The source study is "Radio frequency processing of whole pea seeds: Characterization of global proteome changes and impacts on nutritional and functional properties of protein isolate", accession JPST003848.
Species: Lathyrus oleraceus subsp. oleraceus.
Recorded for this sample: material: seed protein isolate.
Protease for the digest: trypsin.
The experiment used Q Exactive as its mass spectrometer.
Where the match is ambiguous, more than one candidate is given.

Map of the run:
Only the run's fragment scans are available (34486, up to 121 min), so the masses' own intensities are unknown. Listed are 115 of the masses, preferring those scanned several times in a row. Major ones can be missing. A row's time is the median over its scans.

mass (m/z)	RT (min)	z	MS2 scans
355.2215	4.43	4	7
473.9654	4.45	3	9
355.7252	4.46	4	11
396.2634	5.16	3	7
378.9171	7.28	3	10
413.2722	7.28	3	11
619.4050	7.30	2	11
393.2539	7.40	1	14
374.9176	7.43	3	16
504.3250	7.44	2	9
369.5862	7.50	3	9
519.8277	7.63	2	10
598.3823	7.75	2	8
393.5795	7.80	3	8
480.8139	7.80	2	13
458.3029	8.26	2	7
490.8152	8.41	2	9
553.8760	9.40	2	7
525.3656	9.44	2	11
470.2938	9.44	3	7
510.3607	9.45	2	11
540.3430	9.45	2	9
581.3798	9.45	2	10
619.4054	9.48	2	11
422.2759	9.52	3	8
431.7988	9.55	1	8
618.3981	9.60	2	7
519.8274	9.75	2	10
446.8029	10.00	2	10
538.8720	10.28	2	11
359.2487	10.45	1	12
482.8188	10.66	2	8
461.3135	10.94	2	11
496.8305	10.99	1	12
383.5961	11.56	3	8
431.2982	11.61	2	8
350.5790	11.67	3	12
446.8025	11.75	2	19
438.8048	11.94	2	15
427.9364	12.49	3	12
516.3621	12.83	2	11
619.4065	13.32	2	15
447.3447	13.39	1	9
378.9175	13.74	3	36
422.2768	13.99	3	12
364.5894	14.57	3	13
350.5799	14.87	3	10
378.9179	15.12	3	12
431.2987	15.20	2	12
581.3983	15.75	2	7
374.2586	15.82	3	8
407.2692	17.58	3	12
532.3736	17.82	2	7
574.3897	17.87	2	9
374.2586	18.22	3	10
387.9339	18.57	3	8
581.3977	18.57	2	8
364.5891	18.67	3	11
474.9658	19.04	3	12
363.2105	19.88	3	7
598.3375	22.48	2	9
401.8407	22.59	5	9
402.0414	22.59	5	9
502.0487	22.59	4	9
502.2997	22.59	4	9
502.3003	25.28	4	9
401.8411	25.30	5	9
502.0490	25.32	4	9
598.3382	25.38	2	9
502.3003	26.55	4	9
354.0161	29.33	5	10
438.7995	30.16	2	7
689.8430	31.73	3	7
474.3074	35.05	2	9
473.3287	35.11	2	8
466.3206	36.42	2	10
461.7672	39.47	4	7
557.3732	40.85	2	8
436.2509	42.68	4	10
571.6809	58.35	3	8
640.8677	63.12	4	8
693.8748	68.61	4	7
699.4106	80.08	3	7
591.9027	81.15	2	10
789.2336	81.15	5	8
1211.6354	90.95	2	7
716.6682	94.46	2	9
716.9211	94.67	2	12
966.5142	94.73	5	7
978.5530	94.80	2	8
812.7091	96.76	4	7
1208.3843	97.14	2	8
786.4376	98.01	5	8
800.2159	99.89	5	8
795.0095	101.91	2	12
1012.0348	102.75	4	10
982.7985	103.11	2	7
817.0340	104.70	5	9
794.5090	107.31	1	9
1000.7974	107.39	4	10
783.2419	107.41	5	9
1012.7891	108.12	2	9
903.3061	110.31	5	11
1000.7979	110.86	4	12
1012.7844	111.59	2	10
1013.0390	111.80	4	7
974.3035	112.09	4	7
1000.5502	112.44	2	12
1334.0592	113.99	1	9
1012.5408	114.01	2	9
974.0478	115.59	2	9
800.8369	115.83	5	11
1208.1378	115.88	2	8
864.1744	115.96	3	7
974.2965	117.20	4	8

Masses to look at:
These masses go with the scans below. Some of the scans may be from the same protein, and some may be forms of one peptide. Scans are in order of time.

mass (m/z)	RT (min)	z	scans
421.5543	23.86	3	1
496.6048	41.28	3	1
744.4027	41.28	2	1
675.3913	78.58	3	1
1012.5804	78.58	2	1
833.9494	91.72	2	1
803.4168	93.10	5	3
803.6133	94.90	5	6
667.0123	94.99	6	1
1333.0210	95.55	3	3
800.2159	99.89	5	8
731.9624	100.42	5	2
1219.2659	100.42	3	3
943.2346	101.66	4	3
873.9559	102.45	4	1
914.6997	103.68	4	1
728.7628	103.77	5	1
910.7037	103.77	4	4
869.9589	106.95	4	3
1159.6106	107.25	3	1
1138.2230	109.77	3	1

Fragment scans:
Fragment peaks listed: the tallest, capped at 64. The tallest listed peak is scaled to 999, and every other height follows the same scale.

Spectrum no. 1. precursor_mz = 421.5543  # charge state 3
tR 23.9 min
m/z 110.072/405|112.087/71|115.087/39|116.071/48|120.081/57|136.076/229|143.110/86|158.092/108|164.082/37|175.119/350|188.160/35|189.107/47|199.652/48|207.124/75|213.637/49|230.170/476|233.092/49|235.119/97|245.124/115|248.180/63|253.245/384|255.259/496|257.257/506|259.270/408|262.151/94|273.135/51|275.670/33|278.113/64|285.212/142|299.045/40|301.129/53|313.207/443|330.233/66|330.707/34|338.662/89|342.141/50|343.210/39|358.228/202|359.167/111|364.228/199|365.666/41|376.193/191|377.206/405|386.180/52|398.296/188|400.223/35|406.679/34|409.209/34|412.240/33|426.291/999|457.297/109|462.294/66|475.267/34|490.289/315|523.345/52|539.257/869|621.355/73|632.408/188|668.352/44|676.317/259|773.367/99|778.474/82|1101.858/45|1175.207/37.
Annotated peaks: y1 +R (175.119); y2 +S (262.151); y3 +N (376.193); y4 +Y (539.257); y5 +H (676.317); y5 2+ (338.662); y6 +P (773.367); b1 +(+229.16)-M(+15.99) (377.206); b2 +L (490.289); y1-NH3 (158.092); y2-NH3 (245.124); y3-NH3 (359.167); b2-CH4SO (426.291); b3-CH4SO (523.345); a2 (462.294); parent-CH4SO 3+ (400.223); immonium H (110.072); immonium R-NH3 (112.087); immonium Y (136.076); whole tag (230.170)
Putative peptide: (+229.16)-M(+15.99)LPHYNSR (0.99)

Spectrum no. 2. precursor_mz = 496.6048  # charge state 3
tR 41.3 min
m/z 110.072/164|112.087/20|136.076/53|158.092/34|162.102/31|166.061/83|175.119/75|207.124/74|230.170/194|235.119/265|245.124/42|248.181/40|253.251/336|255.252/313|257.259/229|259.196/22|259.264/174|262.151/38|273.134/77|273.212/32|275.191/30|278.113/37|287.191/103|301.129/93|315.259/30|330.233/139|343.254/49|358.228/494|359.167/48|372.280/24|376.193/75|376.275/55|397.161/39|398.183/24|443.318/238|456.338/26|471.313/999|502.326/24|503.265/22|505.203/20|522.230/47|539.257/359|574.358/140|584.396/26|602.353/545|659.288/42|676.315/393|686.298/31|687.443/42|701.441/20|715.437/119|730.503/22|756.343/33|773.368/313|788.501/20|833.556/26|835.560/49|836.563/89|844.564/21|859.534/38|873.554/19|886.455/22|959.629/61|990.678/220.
Compared with scan 1, the neutral mass is about 225.15 Da heavier. Shared peaks include scan 1's y1, y2, y3, y4, y5 and y6. Moved by the same mass: that scan's b1 to 602.353 (b4 here), b2 to 715.437 (b5 here).
Annotated peaks: y1 +R (175.119); y2 +S (262.151); y3 +N (376.193); y4 +Y (539.257); y5 +H (676.315); y6 +P (773.368); y7 +L (886.455); b1 +(+229.16)-G (287.191); b2 +A (358.228); b3 +L (471.313); b4 +M (602.353); b5 +L (715.437); y1-NH3 (158.092); y2-NH3 (245.124); y3-NH3 (359.167); y4-NH3 (522.230); y5-NH3 (659.288); y6-NH3 (756.343); a1 (259.196); a2 (330.233); a3 (443.318); a4 (574.358); a5 (687.443); internal-PH-CO (207.124); internal-PH (235.119); internal-HY-CO (273.134); internal-YN (278.113); internal-HY (301.129); internal-PHY (398.183); immonium H (110.072); immonium R-NH3 (112.087); immonium Y (136.076); whole tag (230.170)
Putative peptide: (+229.16)-GALMLPHYNSR (0.99)

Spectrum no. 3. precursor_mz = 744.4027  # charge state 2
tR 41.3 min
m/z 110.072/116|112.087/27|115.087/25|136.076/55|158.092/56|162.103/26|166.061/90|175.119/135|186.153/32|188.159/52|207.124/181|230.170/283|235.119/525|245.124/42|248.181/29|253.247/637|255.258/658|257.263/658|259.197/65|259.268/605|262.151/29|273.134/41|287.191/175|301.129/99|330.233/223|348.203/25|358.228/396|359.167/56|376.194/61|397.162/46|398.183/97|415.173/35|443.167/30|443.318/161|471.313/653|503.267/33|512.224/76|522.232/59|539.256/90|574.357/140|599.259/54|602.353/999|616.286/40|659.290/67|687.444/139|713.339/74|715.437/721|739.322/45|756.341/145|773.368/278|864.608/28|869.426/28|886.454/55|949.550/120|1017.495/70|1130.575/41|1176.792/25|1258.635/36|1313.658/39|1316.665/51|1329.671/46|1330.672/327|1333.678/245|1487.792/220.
The same neutral mass as scan 2, at another charge and at about the same time. Recurring here: scan 2's b4, b5, y1, y2, y3, y4, y6 and y7.
Annotated peaks: y1 +R (175.119); y2 +S (262.151); y3 +N (376.194); y4 +Y (539.256); y6 +PH (773.368); y7 +L (886.454); y8 +M (1017.495); y9 +L (1130.575); b1 +(+229.16)-G (287.191); b2 +A (358.228); b3 +L (471.313); b4 +M (602.353); b5 +L (715.437); b7 +PH (949.550); y1-NH3 (158.092); y2-NH3 (245.124); y3-NH3 (359.167); y4-NH3 (522.232); y5-NH3 (659.290); y6-NH3 (756.341); y7-NH3 (869.426); a1 (259.197); a2 (330.233); a3 (443.318); a4 (574.357); a5 (687.444); parent (1487.792); internal-PH-CO (207.124); internal-PH (235.119); internal-HY-CO (273.134); internal-HY (301.129); internal-LPH (348.203); internal-PHY (398.183); internal-HYN (415.173); internal-PHYN (512.224); internal-PHYNS (599.259); immonium H (110.072); immonium R-NH3 (112.087); immonium Y (136.076); whole tag (230.170)
Putative peptide: (+229.16)-GALMLPHYNSR (0.99)

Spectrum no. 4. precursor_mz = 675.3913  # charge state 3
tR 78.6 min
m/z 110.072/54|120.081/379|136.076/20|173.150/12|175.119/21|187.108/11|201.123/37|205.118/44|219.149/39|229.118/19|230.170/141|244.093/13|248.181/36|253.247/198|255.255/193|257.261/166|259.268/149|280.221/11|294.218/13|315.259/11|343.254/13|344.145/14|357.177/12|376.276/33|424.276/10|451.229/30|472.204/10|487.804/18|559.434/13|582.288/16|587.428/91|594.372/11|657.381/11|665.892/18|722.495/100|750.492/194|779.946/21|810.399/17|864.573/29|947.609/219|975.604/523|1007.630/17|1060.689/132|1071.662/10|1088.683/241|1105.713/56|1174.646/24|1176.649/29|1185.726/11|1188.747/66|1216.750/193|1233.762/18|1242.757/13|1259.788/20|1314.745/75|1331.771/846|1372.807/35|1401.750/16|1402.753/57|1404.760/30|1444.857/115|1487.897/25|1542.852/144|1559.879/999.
Annotated peaks: y2 +VS (205.118); b1 +(+229.16)-K(+229.16) (587.428); b1 2+ (294.218); b2 +Y (750.492); b3 2+ +P (424.276); b4 +Q (975.604); b5 +L (1088.683); b6 +Q (1216.750); b7 +D (1331.771); b8 +L (1444.857); b9 +D (1559.879); y2-H2O (187.108); b5-NH3 (1071.662); b7-NH3 (1314.745); b7-H2O 2+ (657.381); b9-NH3 (1542.852); a1 (559.434); a2 (722.495); a4 (947.609); a5 (1060.689); a6 (1188.747); internal-DL-CO (201.123); internal-DL (229.118); internal-QD (244.093); internal-DLD (344.145); internal-LQD (357.177); internal-QDLD (472.204); internal-PQLQD (582.288); immonium F (120.081); immonium Y (136.076); whole tag (230.170)
Putative peptide: (+229.16)-K(+229.16)YPQLQDLDLFVS (0.99)

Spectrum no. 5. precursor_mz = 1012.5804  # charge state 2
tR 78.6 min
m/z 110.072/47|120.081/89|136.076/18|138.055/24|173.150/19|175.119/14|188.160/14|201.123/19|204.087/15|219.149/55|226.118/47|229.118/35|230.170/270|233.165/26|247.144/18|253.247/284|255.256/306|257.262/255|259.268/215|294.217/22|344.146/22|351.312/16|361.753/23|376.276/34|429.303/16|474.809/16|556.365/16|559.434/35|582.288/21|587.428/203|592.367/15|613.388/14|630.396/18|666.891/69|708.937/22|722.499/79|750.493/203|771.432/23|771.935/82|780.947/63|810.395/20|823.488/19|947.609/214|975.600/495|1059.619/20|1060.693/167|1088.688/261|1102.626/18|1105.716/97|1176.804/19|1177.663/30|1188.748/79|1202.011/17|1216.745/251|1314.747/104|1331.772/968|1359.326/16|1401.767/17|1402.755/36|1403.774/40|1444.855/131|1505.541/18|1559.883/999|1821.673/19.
Same neutral mass as scan 4, in a different charge state and at about the same time. Recurring here: scan 4's b1, b2, b4, b5, b6, b7, b8 and b9.
Annotated peaks: b1 +(+229.16)-K(+229.16) (587.428); b2 +Y (750.493); b4 +PQ (975.600); b5 +L (1088.688); b6 +Q (1216.745); b7 +D (1331.772); b8 +L (1444.855); b9 +D (1559.883); b7-NH3 (1314.747); b9-H2O 2+ (771.432); b9-NH3 2+ (771.935); a1 (559.434); a2 (722.499); a4 (947.609); a5 (1060.693); a6 (1188.748); internal-DL-CO (201.123); internal-FV-CO (219.149); internal-PQ (226.118); internal-DL (229.118); internal-FV (247.144); internal-DLD (344.146); internal-PQLQD (582.288); immonium F (120.081); immonium Y (136.076); whole tag (230.170)
Putative peptide: (+229.16)-K(+229.16)YPQLQDLDLFVS (0.99)

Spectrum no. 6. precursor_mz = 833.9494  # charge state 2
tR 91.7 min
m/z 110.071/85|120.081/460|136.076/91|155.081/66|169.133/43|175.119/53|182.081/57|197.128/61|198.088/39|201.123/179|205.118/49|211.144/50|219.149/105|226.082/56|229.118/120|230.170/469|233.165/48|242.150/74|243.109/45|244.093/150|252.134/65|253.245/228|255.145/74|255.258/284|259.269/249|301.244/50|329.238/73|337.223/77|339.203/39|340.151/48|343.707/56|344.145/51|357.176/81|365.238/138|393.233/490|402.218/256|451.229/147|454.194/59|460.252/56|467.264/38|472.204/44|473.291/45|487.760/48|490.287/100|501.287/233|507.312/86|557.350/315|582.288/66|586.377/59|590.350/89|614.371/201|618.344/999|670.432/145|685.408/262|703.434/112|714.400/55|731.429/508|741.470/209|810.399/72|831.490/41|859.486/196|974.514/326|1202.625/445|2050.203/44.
Compared with scan 5, the neutral mass is about 357.26 Da lighter. Moved by the same mass: scan 5's b2 to 393.233 (b1 here), b4 to 618.344 (b3 here), b5 to 731.429 (b4 here), b6 to 859.486 (b5 here), b7 to 974.514 (b6 here).
Annotated peaks: y2 +VS (205.118); b1 +(+229.16)-Y (393.233); b2 +P (490.287); b3 +Q (618.344); b4 +L (731.429); b5 +Q (859.486); b6 +D (974.514); b8 +LD (1202.625); b4-NH3 (714.400); a1 (365.238); a3 (590.350); a4 (703.434); a5 (831.490); internal-DL-CO (201.123); internal-DL (229.118); internal-QL (242.150); internal-QD (244.093); internal-PQL (339.203); internal-DLD (344.145); internal-LQD (357.176); internal-PQLQ (467.264); internal-QDLD (472.204); internal-PQLQD (582.288); immonium F (120.081); immonium Y (136.076); whole tag (230.170)
Putative peptide: (+229.16)-YPQLQDLDLFVS (0.99)

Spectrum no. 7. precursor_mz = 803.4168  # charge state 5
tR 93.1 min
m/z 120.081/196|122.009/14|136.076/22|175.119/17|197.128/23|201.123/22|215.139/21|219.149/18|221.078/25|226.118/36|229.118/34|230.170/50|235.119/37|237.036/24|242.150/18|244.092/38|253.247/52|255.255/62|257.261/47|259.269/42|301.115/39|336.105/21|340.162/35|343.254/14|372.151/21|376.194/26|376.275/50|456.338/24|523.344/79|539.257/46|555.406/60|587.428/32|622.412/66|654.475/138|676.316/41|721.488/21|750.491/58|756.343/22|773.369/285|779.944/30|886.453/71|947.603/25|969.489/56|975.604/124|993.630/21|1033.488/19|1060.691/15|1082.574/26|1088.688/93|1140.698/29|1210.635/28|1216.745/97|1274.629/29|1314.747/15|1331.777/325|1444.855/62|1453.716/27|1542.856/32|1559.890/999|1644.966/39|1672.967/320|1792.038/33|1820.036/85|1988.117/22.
Relative to scan 1, this peptide measures about 2750.41 Da heavier. The peaks in common include scan 1's y1, y3, y4, y5 and y6.
Annotated peaks: y1 +R (175.119); y3 +NS (376.194); y4 +Y (539.257); y5 +H (676.316); y6 +P (773.369); y7 +L (886.453); y8 +M[+15.9949] (1033.488); y11 +GAL (1274.629); b1 +[+229.1629]-K[+229.1629] (587.428); b2 +Y (750.491); b4 +PQ (975.604); b5 +L (1088.688); b6 +Q (1216.745); b7 +D (1331.777); b8 +L (1444.855); b9 +D (1559.890); b10 +L (1672.967); b11 +F (1820.036); y6-NH3 (756.343); y8-CH4SO (969.489); y9-CH4SO (1082.574); y11-CH4SO (1210.635); y13-CH4SO (1453.716); b7-NH3 (1314.747); b9-NH3 (1542.856); b13-H2O (1988.117); a4 (947.603); a5 (1060.691); a10 (1644.966); a11 (1792.038); internal-DL-CO (201.123); internal-PQ (226.118); internal-DL (229.118); internal-PH (235.119); internal-SC[+45.9877] (237.036); internal-QL (242.150); internal-QD (244.092); internal-NEG (301.115); internal-VSC[+45.9877] (336.105); internal-NEGA (372.151); immonium F (120.081); immonium Y (136.076); whole tag (230.170)
Putative peptide: [+229.1629]-K[+229.1629]YPQLQDLDLFVSC[+45.9877]VEINEGALM[+15.9949]LPHYNSR (0.90)

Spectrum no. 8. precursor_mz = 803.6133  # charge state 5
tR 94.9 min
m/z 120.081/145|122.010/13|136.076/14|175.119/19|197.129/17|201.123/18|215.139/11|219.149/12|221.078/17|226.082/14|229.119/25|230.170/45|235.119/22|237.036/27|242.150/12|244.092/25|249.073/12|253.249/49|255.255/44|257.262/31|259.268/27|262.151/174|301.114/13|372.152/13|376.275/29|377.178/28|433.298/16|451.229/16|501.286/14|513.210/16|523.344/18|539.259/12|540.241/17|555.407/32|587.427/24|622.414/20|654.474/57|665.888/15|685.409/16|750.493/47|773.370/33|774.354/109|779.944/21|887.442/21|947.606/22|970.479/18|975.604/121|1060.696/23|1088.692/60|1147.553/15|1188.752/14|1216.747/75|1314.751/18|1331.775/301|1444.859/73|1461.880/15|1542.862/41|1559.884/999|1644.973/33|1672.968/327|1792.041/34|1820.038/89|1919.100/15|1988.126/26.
Compared with scan 7, the neutral mass is about 0.98 Da heavier. Recurring here: scan 7's b5, b6, b7, b8, b9, b10, b11 and y1. Moved by the same mass: that scan's y3 to 377.178, y4 to 540.241, y6 to 774.354, y7 to 887.442.
Annotated peaks: y1 +R (175.119); y2 +S (262.151); y3 +N[+0.9840] (377.178); y4 +Y (540.241); y6 +PH (774.354); y7 +L (887.442); y9 +LM[+15.9949] (1147.553); b1 +[+229.1629]-K[+229.1629] (587.427); b2 +Y (750.493); b4 +PQ (975.604); b5 +L (1088.692); b6 +Q (1216.747); b7 +D (1331.775); b8 +L (1444.859); b9 +D (1559.884); b10 +L (1672.968); b11 +F (1820.038); b12 +V (1919.100); y8-CH4SO (970.479); b7-NH3 (1314.751); b9-NH3 (1542.862); b13-H2O (1988.126); a4 (947.606); a5 (1060.696); a6 (1188.752); a10 (1644.973); a11 (1792.041); internal-DL-CO (201.123); internal-C[+45.9877]V-CO (221.078); internal-DL (229.119); internal-PH (235.119); internal-SC[+45.9877] (237.036); internal-QL (242.150); internal-QD (244.092); internal-C[+45.9877]V (249.073); internal-NEG (301.114); internal-NEGA (372.152); internal-PHYN[+0.9840] (513.210); immonium F (120.081); immonium Y (136.076); whole tag (230.170)
Putative peptide: [+229.1629]-K[+229.1629]YPQLQDLDLFVSC[+45.9877]VEINEGALM[+15.9949]LPHYN[+0.9840]SR (0.90)

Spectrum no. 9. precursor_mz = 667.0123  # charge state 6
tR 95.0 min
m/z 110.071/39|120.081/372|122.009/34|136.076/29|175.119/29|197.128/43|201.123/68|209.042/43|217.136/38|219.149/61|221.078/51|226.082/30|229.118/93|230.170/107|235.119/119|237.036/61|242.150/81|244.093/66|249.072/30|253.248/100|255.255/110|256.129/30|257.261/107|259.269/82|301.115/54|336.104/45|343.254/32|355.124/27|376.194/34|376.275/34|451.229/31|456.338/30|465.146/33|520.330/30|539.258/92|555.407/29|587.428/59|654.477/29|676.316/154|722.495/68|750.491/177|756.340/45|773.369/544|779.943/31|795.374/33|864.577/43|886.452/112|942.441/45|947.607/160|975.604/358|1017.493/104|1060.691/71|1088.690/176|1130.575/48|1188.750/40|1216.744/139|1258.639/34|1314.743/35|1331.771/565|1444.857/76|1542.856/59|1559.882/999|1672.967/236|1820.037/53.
Against scan 7, this peptide measures about 16.02 Da lighter. Recurring here: scan 7's b10, b11, y1, y3, y4, y5, y6 and y7. Moved by the same mass: that scan's y8 to 1017.493, y11 to 1258.639.
Annotated peaks: y1 +R (175.119); y3 +NS (376.194); y4 +Y (539.258); y5 +H (676.316); y6 +P (773.369); y7 +L (886.452); y8 +M (1017.493); y9 +L (1130.575); y11 +GA (1258.639); b1 +[+229.1629]-K[+229.1629] (587.428); b2 +Y (750.491); b4 +PQ (975.604); b5 +L (1088.690); b6 +Q (1216.744); b7 +D (1331.771); b8 +L (1444.857); b9 +D (1559.882); b10 +L (1672.967); b11 +F (1820.037); y6-NH3 (756.340); b7-NH3 (1314.743); b9-NH3 (1542.856); a2 (722.495); a4 (947.607); a5 (1060.691); a6 (1188.750); internal-DL-CO (201.123); internal-SC[+45.9877]-CO (209.042); internal-C[+45.9877]V-CO (221.078); internal-DL (229.118); internal-PH (235.119); internal-SC[+45.9877] (237.036); internal-QL (242.150); internal-QD (244.093); internal-C[+45.9877]V (249.072); internal-NEG (301.115); internal-VSC[+45.9877] (336.104); internal-SC[+45.9877]VE (465.146); immonium H (110.071); immonium F (120.081); immonium Y (136.076); whole tag (230.170)
Putative peptide: [+229.1629]-K[+229.1629]YPQLQDLDLFVSC[+45.9877]VEINEGALMLPHYNSR (0.90)

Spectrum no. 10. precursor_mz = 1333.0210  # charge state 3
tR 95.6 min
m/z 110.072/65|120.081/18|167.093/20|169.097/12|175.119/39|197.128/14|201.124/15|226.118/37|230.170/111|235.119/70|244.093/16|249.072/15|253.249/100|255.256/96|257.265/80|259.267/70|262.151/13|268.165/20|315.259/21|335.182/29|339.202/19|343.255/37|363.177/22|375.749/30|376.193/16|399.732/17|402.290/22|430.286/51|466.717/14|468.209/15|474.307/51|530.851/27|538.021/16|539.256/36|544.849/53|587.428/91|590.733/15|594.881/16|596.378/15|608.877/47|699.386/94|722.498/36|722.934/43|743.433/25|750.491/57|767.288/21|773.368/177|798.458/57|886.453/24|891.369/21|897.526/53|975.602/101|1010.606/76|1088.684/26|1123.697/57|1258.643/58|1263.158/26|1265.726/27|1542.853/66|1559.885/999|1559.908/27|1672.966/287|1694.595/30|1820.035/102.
Same neutral mass as scan 9, at another charge. Shared peaks include that scan's b10, b11, y1, y3, y4, y6, y7 and y11.
Annotated peaks: y1 +R (175.119); y2 +S (262.151); y3 +N (376.193); y4 +Y (539.256); y6 +PH (773.368); y7 +L (886.453); y11 (1258.643); b1 +[+229.1629]-K[+229.1629] (587.428); b2 +Y (750.491); b2 2+ (375.749); b4 +PQ (975.602); b5 +L (1088.684); b5 2+ (544.849); b6 2+ +Q (608.877); b8 2+ +DL (722.934); b9 +D (1559.885); b10 +L (1672.966); b11 +F (1820.035); b9-NH3 (1542.853); a2 (722.498); internal-PQ (226.118); internal-PH (235.119); internal-QD (244.093); internal-C[+45.9877]V (249.072); internal-PQL (339.202); immonium H (110.072); immonium F (120.081); whole tag (230.170)
Putative peptide: [+229.1629]-K[+229.1629]YPQLQDLDLFVSC[+45.9877]VEINEGALMLPHYNSR (0.90)

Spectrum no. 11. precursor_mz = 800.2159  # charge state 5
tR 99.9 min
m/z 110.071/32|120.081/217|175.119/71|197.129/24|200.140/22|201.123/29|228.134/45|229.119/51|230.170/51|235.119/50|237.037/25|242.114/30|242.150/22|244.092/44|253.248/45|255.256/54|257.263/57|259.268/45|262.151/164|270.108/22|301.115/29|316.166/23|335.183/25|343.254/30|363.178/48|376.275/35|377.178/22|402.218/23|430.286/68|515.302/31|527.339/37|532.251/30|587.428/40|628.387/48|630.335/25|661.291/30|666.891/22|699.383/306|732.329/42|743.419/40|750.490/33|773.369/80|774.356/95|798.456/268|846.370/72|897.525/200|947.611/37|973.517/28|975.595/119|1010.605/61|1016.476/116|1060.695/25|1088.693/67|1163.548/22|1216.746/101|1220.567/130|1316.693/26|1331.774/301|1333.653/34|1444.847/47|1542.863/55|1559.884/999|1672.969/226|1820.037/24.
The same neutral mass as scan 10, in a different charge state, but 4 min later. Recurring here: scan 10's b4, b5, b9, b10, b11, y1, y2 and y6.
Annotated peaks: y1 +R (175.119); y2 +S (262.151); y6 (773.369); y23 2+ (1333.653); b1 +[+229.1629]-K[+229.1629] (587.428); b2 +Y (750.490); b4 +PQ (975.595); b5 +L (1088.693); b6 +Q (1216.746); b7 +D (1331.774); b8 +L (1444.847); b9 +D (1559.884); b10 +L (1672.969); b11 +F (1820.037); b9-NH3 (1542.863); a4 (947.611); a5 (1060.695); internal-IN-CO (200.140); internal-DL-CO (201.123); internal-IN (228.134); internal-DL (229.119); internal-PH (235.119); internal-SC[+45.9877] (237.037); internal-QL (242.150); internal-QD (244.092); internal-NEG (301.115); internal-ALM (316.166); immonium H (110.071); immonium F (120.081); whole tag (230.170)
Putative peptide: [+229.1629]-K[+229.1629]YPQLQDLDLFVSC[+45.9877]VEINEGALMLPHYNSR (0.90)

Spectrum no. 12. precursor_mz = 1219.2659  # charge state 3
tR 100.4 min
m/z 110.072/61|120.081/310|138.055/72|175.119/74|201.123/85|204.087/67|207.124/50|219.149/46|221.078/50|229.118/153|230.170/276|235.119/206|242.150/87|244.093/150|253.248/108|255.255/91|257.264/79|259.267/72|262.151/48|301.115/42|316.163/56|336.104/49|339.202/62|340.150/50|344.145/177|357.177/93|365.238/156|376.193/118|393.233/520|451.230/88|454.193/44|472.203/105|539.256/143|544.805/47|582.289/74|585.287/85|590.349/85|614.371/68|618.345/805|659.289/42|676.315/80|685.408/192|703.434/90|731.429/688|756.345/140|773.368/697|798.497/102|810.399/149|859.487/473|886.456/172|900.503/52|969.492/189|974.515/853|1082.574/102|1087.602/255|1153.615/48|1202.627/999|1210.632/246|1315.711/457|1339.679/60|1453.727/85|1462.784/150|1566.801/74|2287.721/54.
Against scan 7, this peptide measures about 357.27 Da lighter. Shared peaks include scan 7's y1, y3, y4, y5, y6 and y7. Moved by the same mass: scan 7's b4 to 618.345 (b3 here), b5 to 731.429 (b4 here), b6 to 859.487 (b5 here), b7 to 974.515 (b6 here), b8 to 1087.602 (b7 here).
Annotated peaks: y1 +R (175.119); y2 +S (262.151); y3 +N (376.193); y4 +Y (539.256); y5 +H (676.315); y6 +P (773.368); y7 +L (886.456); b1 +[+229.1629]-Y (393.233); b3 +PQ (618.345); b4 +L (731.429); b5 +Q (859.487); b6 +D (974.515); b7 +L (1087.602); b8 +D (1202.627); b9 +L (1315.711); b10 +F (1462.784); y5-NH3 (659.289); y6-NH3 (756.345); y8-CH4SO (969.492); y9-CH4SO (1082.574); y10-CH4SO (1153.615); y11-CH4SO (1210.632); y12-CH4SO (1339.679); y13-CH4SO (1453.727); y14-CH4SO (1566.801); a1 (365.238); a3 (590.349); a4 (703.434); internal-DL-CO (201.123); internal-PH-CO (207.124); internal-DL (229.118); internal-PH (235.119); internal-QL (242.150); internal-QD (244.093); internal-NEG (301.115); internal-VSC[+45.9877] (336.104); internal-PQL (339.202); internal-DLD (344.145); internal-LQD (357.177); internal-QDLD (472.203); internal-PQLQD (582.289); immonium H (110.072); immonium F (120.081); whole tag (230.170)
Putative peptide: [+229.1629]-YPQLQDLDLFVSC[+45.9877]VEINEGALM[+15.9949]LPHYNSR (0.90)

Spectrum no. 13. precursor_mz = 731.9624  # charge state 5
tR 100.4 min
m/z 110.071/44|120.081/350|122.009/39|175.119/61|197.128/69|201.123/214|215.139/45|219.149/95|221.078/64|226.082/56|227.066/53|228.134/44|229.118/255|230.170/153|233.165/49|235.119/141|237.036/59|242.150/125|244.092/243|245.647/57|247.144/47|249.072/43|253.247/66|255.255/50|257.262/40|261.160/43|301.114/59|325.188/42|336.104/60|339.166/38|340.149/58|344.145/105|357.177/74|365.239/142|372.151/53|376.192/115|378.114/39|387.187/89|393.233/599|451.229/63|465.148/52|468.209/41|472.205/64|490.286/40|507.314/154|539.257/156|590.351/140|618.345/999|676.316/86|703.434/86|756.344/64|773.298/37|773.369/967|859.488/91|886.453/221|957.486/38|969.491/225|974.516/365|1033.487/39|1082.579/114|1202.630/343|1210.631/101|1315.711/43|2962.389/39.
Same neutral mass as scan 12, at another charge and at about the same time. The peaks in common include scan 12's b8, b9, y1, y3, y4, y5, y6 and y7.
Annotated peaks: y1 +R (175.119); y3 +NS (376.192); y4 +Y (539.257); y5 +H (676.316); y6 +P (773.369); y6 2+ (387.187); y7 +L (886.453); y8 +M[+15.9949] (1033.487); b1 +[+229.1629]-Y (393.233); b2 +P (490.286); b3 +Q (618.345); b5 +LQ (859.488); b6 +D (974.516); b8 +LD (1202.630); b9 +L (1315.711); y6-NH3 (756.344); y8-CH4SO (969.491); y9-CH4SO (1082.579); y11-CH4SO (1210.631); b6-NH3 (957.486); a1 (365.239); a3 (590.351); internal-DL-CO (201.123); internal-FV-CO (219.149); internal-C[+45.9877]V-CO (221.078); internal-IN (228.134); internal-DL (229.118); internal-LF-CO (233.165); internal-PH (235.119); internal-SC[+45.9877] (237.036); internal-QL (242.150); internal-QD (244.092); internal-FV (247.144); internal-C[+45.9877]V (249.072); internal-LF (261.160); internal-NEG (301.114); internal-VSC[+45.9877] (336.104); internal-DLD (344.145); internal-LQD (357.177); internal-NEGA (372.151); internal-C[+45.9877]VE (378.114); internal-SC[+45.9877]VE (465.148); internal-QDLD (472.205); immonium H (110.071); immonium F (120.081); whole tag (230.170)
Putative peptide: [+229.1629]-YPQLQDLDLFVSC[+45.9877]VEINEGALM[+15.9949]LPHYNSR (0.90)

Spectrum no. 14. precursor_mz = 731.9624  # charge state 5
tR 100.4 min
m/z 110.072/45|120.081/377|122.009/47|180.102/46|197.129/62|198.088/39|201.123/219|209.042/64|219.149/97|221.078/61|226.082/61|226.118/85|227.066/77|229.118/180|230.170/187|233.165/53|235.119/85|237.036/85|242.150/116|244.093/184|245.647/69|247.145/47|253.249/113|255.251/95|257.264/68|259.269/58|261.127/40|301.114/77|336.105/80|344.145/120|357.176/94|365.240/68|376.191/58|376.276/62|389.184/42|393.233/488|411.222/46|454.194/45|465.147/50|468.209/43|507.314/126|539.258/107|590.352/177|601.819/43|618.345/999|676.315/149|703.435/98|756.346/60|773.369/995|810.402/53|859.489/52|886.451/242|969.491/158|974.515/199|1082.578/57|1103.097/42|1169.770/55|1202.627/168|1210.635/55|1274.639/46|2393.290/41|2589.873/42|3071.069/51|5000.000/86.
Same precursor as scan 13 and at about the same time. Recurring here: that scan's b5, b6, b8, y3, y4, y5, y6 and y7.
Annotated peaks: y3 +NSR (376.191); y4 +Y (539.258); y5 +H (676.315); y6 +P (773.369); y7 +L (886.451); y11 (1274.639); b1 +[+229.1629]-Y (393.233); b3 +PQ (618.345); b5 +LQ (859.489); b6 +D (974.515); b8 +LD (1202.627); y4-H2O 2+ (261.127); y6-NH3 (756.346); y8-CH4SO (969.491); y9-CH4SO (1082.578); y11-CH4SO (1210.635); a1 (365.240); a3 (590.352); internal-DL-CO (201.123); internal-SC[+45.9877]-CO (209.042); internal-FV-CO (219.149); internal-PQ (226.118); internal-DL (229.118); internal-PH (235.119); internal-SC[+45.9877] (237.036); internal-QL (242.150); internal-QD (244.093); internal-FV (247.145); internal-NEG (301.114); internal-VSC[+45.9877] (336.105); internal-DLD (344.145); internal-LQD (357.176); internal-GALM[+15.9949] (389.184); internal-SC[+45.9877]VE (465.147); immonium H (110.072); immonium F (120.081); whole tag (230.170)
Putative peptide: [+229.1629]-YPQLQDLDLFVSC[+45.9877]VEINEGALM[+15.9949]LPHYNSR (0.90)

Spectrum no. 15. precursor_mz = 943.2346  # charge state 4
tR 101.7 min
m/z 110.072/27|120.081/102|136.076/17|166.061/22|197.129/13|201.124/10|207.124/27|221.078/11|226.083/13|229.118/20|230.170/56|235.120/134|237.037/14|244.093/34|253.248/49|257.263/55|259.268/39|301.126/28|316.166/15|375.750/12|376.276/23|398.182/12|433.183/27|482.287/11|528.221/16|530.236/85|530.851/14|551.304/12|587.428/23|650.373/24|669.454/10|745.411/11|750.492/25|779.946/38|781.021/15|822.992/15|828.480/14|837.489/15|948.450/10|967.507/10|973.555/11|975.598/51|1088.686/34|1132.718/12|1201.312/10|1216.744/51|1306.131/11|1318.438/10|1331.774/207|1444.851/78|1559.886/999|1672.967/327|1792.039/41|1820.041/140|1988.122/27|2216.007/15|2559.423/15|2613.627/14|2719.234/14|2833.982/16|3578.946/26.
Against scan 7, the neutral mass is about 243.14 Da lighter. Recurring here: that scan's b4, b5, b6, b7, b8, b9, b10 and b11. Shifted by that mass: scan 7's y5 to 433.183 (y3 here), y6 to 530.236 (y4 here).
Annotated peaks: y3 +HYN (433.183); y4 +P (530.236); b1 +[+229.1629]-K[+229.1629] (587.428); b2 +Y (750.492); b2 2+ (375.750); b4 +PQ (975.598); b5 +L (1088.686); b6 +Q (1216.744); b7 +D (1331.774); b8 +L (1444.851); b9 +D (1559.886); b10 +L (1672.967); b11 +F (1820.041); b10-NH3 2+ (828.480); b13-H2O (1988.122); a11 (1792.039); internal-DL-CO (201.124); internal-PH-CO (207.124); internal-DL (229.118); internal-PH (235.120); internal-SC[+45.9877] (237.037); internal-QD (244.093); internal-PHY (398.182); immonium H (110.072); immonium F (120.081); immonium Y (136.076); whole tag (230.170)
Putative peptide: [+229.1629]-K[+229.1629]YPQLQDLDLFVSC[+45.9877]VEINEGALM[+15.9949]LPHYN (0.90)

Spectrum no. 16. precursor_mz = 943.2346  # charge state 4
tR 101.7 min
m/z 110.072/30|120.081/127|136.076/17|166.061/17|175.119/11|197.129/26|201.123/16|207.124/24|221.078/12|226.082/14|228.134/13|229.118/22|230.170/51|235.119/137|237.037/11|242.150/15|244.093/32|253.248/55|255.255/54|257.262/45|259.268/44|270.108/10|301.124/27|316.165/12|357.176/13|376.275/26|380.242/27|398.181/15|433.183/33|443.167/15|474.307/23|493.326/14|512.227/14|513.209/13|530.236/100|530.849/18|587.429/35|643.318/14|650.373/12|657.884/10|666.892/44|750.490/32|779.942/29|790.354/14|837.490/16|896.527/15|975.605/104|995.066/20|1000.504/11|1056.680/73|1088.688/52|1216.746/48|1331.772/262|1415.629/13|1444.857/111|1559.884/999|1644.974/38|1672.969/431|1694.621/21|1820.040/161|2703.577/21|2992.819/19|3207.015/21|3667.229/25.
The same precursor as scan 15 and at about the same time. Recurring here: scan 15's b6, b7, b8, b9, b10, b11, y3 and y4.
Annotated peaks: y3 +HYN (433.183); y4 +P (530.236); y5 +L (643.318); y6 +M[+15.9949] (790.354); b1 +[+229.1629]-K[+229.1629] (587.429); b2 +Y (750.490); b4 +PQ (975.605); b5 +L (1088.688); b6 +Q (1216.746); b7 +D (1331.772); b8 +L (1444.857); b9 +D (1559.884); b10 +L (1672.969); b11 +F (1820.040); y4-H2O (512.227); y4-NH3 (513.209); b13-NH3 2+ (995.066); a10 (1644.974); internal-DL-CO (201.123); internal-PH-CO (207.124); internal-IN (228.134); internal-DL (229.118); internal-PH (235.119); internal-SC[+45.9877] (237.037); internal-QL (242.150); internal-QD (244.093); internal-LQD (357.176); internal-PHY (398.181); immonium H (110.072); immonium F (120.081); immonium Y (136.076); whole tag (230.170)
Putative peptide: [+229.1629]-K[+229.1629]YPQLQDLDLFVSC[+45.9877]VEINEGALM[+15.9949]LPHYN (0.90)

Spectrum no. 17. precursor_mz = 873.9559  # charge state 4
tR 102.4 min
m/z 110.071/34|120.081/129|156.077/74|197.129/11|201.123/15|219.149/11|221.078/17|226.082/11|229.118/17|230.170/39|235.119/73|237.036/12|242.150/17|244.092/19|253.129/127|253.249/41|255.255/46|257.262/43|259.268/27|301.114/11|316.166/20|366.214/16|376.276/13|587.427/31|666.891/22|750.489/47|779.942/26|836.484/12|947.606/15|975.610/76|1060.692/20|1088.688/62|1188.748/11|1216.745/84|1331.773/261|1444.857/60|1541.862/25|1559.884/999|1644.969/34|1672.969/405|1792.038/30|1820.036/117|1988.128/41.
Against scan 15, the neutral mass is about 277.11 Da lighter. Recurring here: that scan's b4, b5, b6, b7, b8, b9, b10 and b11.
Annotated peaks: y1 +H (156.077); y2 +P (253.129); y3 +L (366.214); b1 +[+229.1629]-K[+229.1629] (587.427); b2 +Y (750.489); b4 +PQ (975.610); b5 +L (1088.688); b6 +Q (1216.745); b7 +D (1331.773); b8 +L (1444.857); b9 +D (1559.884); b10 +L (1672.969); b11 +F (1820.036); y2-H2O (235.119); b9-H2O (1541.862); b13-H2O (1988.128); a4 (947.606); a5 (1060.692); a6 (1188.748); a10 (1644.969); a11 (1792.038); internal-DL-CO (201.123); internal-DL (229.118); internal-SC[+45.9877] (237.036); internal-QL (242.150); internal-QD (244.092); internal-NEG (301.114); immonium H (110.071); immonium F (120.081); whole tag (230.170)
Putative peptide: [+229.1629]-K[+229.1629]YPQLQDLDLFVSC[+45.9877]VEINEGALM[+15.9949]LPH (0.90)

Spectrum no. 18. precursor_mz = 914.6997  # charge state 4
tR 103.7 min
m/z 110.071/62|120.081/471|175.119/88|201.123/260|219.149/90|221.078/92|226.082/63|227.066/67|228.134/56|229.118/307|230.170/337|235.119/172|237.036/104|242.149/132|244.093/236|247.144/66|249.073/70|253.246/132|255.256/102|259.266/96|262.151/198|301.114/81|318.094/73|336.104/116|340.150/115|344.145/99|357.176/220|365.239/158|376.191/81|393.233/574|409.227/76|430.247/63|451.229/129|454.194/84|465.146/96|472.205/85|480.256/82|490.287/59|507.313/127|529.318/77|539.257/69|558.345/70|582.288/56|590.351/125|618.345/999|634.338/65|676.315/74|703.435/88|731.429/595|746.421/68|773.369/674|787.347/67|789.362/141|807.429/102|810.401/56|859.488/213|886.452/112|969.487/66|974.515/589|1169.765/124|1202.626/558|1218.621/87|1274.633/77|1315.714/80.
Same neutral mass as scan 13, at another charge, but 3 min later. Recurring here: that scan's b8, b9, y1, y3, y4, y5, y6 and y7.
Annotated peaks: y1 +R (175.119); y2 +S (262.151); y3 +N (376.191); y4 +Y (539.257); y5 +H (676.315); y6 +P (773.369); y7 +L (886.452); y11 (1274.633); b1 +[+229.1629]-Y (393.233); b2 +P (490.287); b3 +Q (618.345); b4 +L (731.429); b5 +Q (859.488); b6 +D (974.515); b8 +LD (1202.626); b9 +L (1315.714); y8-CH4SO (969.487); a1 (365.239); a3 (590.351); a4 (703.435); internal-DL-CO (201.123); internal-FV-CO (219.149); internal-C[+45.9877]V-CO (221.078); internal-IN (228.134); internal-DL (229.118); internal-PH (235.119); internal-SC[+45.9877] (237.036); internal-QL (242.149); internal-QD (244.093); internal-FV (247.144); internal-C[+45.9877]V (249.073); internal-NEG (301.114); internal-VSC[+45.9877]-H2O (318.094); internal-VSC[+45.9877] (336.104); internal-DLD (344.145); internal-LQD (357.176); internal-SC[+45.9877]VE (465.146); internal-QDLD (472.205); internal-PQLQD (582.288); immonium H (110.071); immonium F (120.081); whole tag (230.170)
Putative peptide: [+229.1629]-YPQLQDLDLFVSC[+45.9877]VEINEGALM[+15.9949]LPHYNSR (0.90)

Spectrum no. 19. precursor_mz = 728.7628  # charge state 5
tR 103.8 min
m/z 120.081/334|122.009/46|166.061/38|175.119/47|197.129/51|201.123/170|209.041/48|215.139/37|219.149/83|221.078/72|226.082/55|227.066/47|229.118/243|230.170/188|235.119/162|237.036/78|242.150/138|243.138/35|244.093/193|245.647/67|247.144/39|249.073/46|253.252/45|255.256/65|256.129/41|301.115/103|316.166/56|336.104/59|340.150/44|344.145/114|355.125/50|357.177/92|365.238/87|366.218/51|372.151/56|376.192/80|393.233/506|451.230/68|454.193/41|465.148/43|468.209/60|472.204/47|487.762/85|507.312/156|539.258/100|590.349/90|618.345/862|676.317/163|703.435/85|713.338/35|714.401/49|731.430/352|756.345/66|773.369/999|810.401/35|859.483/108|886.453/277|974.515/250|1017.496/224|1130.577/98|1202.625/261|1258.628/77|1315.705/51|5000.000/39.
Relative to scan 18, this peptide measures about 15.99 Da lighter. Shared peaks include that scan's b8, b9, y1, y3, y4, y5, y6 and y7. Shifted by that mass: that scan's y11 to 1258.628.
Annotated peaks: y1 +R (175.119); y3 +NS (376.192); y4 +Y (539.258); y5 +H (676.317); y6 +P (773.369); y7 +L (886.453); y8 +M (1017.496); y9 +L (1130.577); y11 +GA (1258.628); b1 +[+229.1629]-Y (393.233); b3 +PQ (618.345); b4 +L (731.430); b5 +Q (859.483); b6 +D (974.515); b8 +LD (1202.625); b9 +L (1315.705); y6-NH3 (756.345); b4-NH3 (714.401); a1 (365.238); a3 (590.349); a4 (703.435); internal-DL-CO (201.123); internal-SC[+45.9877]-CO (209.041); internal-FV-CO (219.149); internal-C[+45.9877]V-CO (221.078); internal-DL (229.118); internal-PH (235.119); internal-SC[+45.9877] (237.036); internal-QL (242.150); internal-QD (244.093); internal-FV (247.144); internal-C[+45.9877]V (249.073); internal-NEG (301.115); internal-VSC[+45.9877] (336.104); internal-DLD (344.145); internal-LQD (357.177); internal-NEGA (372.151); internal-SC[+45.9877]VE (465.148); internal-QDLD (472.204); immonium F (120.081); whole tag (230.170)
Putative peptide: [+229.1629]-YPQLQDLDLFVSC[+45.9877]VEINEGALMLPHYNSR (0.90)

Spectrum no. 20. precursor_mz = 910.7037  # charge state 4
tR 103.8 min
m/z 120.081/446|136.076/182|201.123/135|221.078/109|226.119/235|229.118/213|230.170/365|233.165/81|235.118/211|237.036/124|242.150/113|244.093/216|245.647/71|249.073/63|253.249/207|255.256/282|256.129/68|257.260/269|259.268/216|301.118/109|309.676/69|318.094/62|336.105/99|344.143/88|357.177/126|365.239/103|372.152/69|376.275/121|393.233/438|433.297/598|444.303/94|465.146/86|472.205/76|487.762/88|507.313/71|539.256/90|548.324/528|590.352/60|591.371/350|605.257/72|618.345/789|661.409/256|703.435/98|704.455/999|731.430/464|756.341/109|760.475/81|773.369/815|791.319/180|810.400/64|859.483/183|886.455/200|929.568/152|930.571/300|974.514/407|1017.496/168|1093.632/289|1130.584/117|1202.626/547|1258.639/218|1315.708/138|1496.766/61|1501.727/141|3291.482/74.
The same neutral mass as scan 19, in a different charge state and at about the same time. Recurring here: scan 19's b8, b9, y4, y6, y7, y8, y9 and y11.
Annotated peaks: y4 (539.256); y6 +PH (773.369); y7 +L (886.455); y8 +M (1017.496); y9 +L (1130.584); y11 +GA (1258.639); y13 +NE (1501.727); b1 +[+229.1629]-Y (393.233); b3 +PQ (618.345); b4 +L (731.430); b5 +Q (859.483); b6 +D (974.514); b8 +LD (1202.626); b9 +L (1315.708); y6-NH3 (756.341); a1 (365.239); a3 (590.352); a4 (703.435); internal-DL-CO (201.123); internal-C[+45.9877]V-CO (221.078); internal-PQ (226.119); internal-DL (229.118); internal-PH (235.118); internal-SC[+45.9877] (237.036); internal-QL (242.150); internal-QD (244.093); internal-C[+45.9877]V (249.073); internal-VSC[+45.9877]-H2O (318.094); internal-VSC[+45.9877] (336.105); internal-DLD (344.143); internal-LQD (357.177); internal-NEGA (372.152); internal-SC[+45.9877]VE (465.146); internal-QDLD (472.205); immonium F (120.081); immonium Y (136.076); whole tag (230.170)
Putative peptide: [+229.1629]-YPQLQDLDLFVSC[+45.9877]VEINEGALMLPHYNSR (0.90)

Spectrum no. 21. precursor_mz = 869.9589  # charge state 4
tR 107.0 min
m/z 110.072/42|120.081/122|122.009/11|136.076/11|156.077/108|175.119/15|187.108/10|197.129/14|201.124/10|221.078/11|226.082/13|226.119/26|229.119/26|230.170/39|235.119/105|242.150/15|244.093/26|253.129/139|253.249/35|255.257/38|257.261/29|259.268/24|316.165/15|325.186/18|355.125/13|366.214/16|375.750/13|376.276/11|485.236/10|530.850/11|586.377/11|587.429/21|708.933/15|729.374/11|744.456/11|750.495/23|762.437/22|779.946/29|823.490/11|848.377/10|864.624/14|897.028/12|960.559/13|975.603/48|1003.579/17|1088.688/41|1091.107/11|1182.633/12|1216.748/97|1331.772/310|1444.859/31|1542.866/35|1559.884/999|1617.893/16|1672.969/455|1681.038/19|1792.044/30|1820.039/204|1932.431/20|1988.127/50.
Compared with scan 17, the neutral mass is about 15.99 Da lighter. The peaks in common include scan 17's b7, b8, b9, b10, b11, y1, y2 and y3.
Annotated peaks: y1 +H (156.077); y2 +P (253.129); y3 +L (366.214); b1 +[+229.1629]-K[+229.1629] (587.429); b2 +Y (750.495); b2 2+ (375.750); b4 +PQ (975.603); b5 +L (1088.688); b6 +Q (1216.748); b7 +D (1331.772); b8 +L (1444.859); b9 +D (1559.884); b10 +L (1672.969); b11 +F (1820.039); b13 2+ +VS (1003.579); y2-H2O (235.119); b9-NH3 (1542.866); b13-H2O (1988.127); a11 (1792.044); internal-VS (187.108); internal-DL-CO (201.124); internal-PQ (226.119); internal-DL (229.119); internal-QL (242.150); internal-QD (244.093); internal-QLQD (485.236); immonium H (110.072); immonium F (120.081); immonium Y (136.076); whole tag (230.170)
Putative peptide: [+229.1629]-K[+229.1629]YPQLQDLDLFVSC[+45.9877]VEINEGALMLPH (0.90)

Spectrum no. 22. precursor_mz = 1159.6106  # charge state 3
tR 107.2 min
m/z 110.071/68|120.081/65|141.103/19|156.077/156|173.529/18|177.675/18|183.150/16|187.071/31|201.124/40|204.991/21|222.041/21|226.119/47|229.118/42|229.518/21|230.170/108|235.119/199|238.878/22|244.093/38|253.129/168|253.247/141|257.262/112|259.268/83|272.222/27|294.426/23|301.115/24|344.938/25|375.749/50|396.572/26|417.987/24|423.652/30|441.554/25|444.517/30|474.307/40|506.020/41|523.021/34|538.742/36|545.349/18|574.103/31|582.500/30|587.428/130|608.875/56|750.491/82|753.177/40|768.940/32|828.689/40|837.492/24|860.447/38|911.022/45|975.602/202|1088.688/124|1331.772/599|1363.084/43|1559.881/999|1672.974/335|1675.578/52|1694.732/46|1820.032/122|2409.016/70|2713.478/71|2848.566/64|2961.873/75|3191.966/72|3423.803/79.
Same neutral mass as scan 21, at another charge and at about the same time. Recurring here: scan 21's b4, b5, b7, b9, b10, b11, y1 and y2.
Annotated peaks: y1 +H (156.077); y2 +P (253.129); b1 +[+229.1629]-K[+229.1629] (587.428); b2 +Y (750.491); b2 2+ (375.749); b4 +PQ (975.602); b5 +L (1088.688); b6 2+ +Q (608.875); b7 +D (1331.772); b9 +LD (1559.881); b10 +L (1672.974); b11 +F (1820.032); y2-H2O (235.119); internal-EG (187.071); internal-DL-CO (201.124); internal-PQ (226.119); internal-DL (229.118); internal-QD (244.093); internal-NEG (301.115); immonium H (110.071); immonium F (120.081); whole tag (230.170)
Putative peptide: [+229.1629]-K[+229.1629]YPQLQDLDLFVSC[+45.9877]VEINEGALMLPH (0.90)

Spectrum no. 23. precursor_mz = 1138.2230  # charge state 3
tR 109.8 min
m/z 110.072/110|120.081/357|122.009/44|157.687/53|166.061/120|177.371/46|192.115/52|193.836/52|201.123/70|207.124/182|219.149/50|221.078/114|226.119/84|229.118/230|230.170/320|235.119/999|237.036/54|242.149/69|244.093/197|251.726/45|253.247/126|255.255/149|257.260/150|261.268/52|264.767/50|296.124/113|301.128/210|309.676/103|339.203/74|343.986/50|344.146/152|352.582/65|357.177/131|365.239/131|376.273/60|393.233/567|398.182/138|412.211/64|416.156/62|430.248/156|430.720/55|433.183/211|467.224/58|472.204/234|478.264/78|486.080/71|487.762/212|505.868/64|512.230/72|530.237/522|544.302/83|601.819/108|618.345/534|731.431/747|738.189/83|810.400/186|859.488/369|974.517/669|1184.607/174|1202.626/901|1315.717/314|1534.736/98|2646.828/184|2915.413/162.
Against scan 18, the neutral mass is about 243.12 Da lighter. Recurring here: scan 18's b1, b3, b4, b5, b6, b8 and b9. Moved by the same mass: that scan's y5 to 433.183 (y3 here), y6 to 530.237 (y4 here).
Annotated peaks: y2 +YN (296.124); y3 +H (433.183); y4 +P (530.237); b1 +[+229.1629]-Y (393.233); b3 +PQ (618.345); b4 +L (731.431); b5 +Q (859.488); b6 +D (974.517); b8 +LD (1202.626); b9 +L (1315.717); y3-NH3 (416.156); b8-H2O (1184.607); a1 (365.239); internal-DL-CO (201.123); internal-PH-CO (207.124); internal-PQ (226.119); internal-DL (229.118); internal-PH (235.119); internal-SC[+45.9877] (237.036); internal-QL (242.149); internal-QD (244.093); internal-HY (301.128); internal-PQL (339.203); internal-DLD (344.146); internal-LQD (357.177); internal-PHY (398.182); internal-QDLD (472.204); immonium H (110.072); immonium F (120.081); whole tag (230.170)
Putative peptide: [+229.1629]-YPQLQDLDLFVSC[+45.9877]VEINEGALM[+15.9949]LPHYN (0.90)

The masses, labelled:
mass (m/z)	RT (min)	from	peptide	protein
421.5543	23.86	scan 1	(+229.16)-M(+15.99)LPHYNSR	cvc
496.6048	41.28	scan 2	(+229.16)-GALMLPHYNSR	cvc
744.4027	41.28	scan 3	(+229.16)-GALMLPHYNSR	cvc
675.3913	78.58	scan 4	(+229.16)-K(+229.16)YPQLQDLDLFVS	cvc
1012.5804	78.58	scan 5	(+229.16)-K(+229.16)YPQLQDLDLFVS	cvc
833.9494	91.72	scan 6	(+229.16)-YPQLQDLDLFVS	cvc
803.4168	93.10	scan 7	[+229.1629]-K[+229.1629]YPQLQDLDLFVSC[+45.9877]VEINEGALM[+15.9949]LPHYNSR	cvc
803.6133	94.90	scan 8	[+229.1629]-K[+229.1629]YPQLQDLDLFVSC[+45.9877]VEINEGALM[+15.9949]LPHYN[+0.9840]SR	cvc
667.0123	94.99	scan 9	[+229.1629]-K[+229.1629]YPQLQDLDLFVSC[+45.9877]VEINEGALMLPHYNSR	cvc
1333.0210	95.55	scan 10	[+229.1629]-K[+229.1629]YPQLQDLDLFVSC[+45.9877]VEINEGALMLPHYNSR	cvc
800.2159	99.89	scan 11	[+229.1629]-K[+229.1629]YPQLQDLDLFVSC[+45.9877]VEINEGALMLPHYNSR	cvc
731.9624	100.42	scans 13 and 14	[+229.1629]-YPQLQDLDLFVSC[+45.9877]VEINEGALM[+15.9949]LPHYNSR	cvc
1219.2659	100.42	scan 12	[+229.1629]-YPQLQDLDLFVSC[+45.9877]VEINEGALM[+15.9949]LPHYNSR	cvc
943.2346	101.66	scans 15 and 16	[+229.1629]-K[+229.1629]YPQLQDLDLFVSC[+45.9877]VEINEGALM[+15.9949]LPHYN	cvc
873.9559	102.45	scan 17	[+229.1629]-K[+229.1629]YPQLQDLDLFVSC[+45.9877]VEINEGALM[+15.9949]LPH	cvc
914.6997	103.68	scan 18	[+229.1629]-YPQLQDLDLFVSC[+45.9877]VEINEGALM[+15.9949]LPHYNSR	cvc
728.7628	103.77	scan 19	[+229.1629]-YPQLQDLDLFVSC[+45.9877]VEINEGALMLPHYNSR	cvc
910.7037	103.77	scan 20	[+229.1629]-YPQLQDLDLFVSC[+45.9877]VEINEGALMLPHYNSR	cvc
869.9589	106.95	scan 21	[+229.1629]-K[+229.1629]YPQLQDLDLFVSC[+45.9877]VEINEGALMLPH	cvc
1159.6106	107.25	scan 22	[+229.1629]-K[+229.1629]YPQLQDLDLFVSC[+45.9877]VEINEGALMLPH	cvc
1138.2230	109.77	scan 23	[+229.1629]-YPQLQDLDLFVSC[+45.9877]VEINEGALM[+15.9949]LPHYN	cvc

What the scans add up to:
- Scans 1, 2, 3, 4, 5, 6, 7, 8, 9, 10, 11, 12, 13, 14, 15, 16, 17, 18, 19, 20, 21, 22 and 23: 9 peptides of Convicilin (cvc, Q9M3X6). These scans cover residues 436-465 of its 613 residues.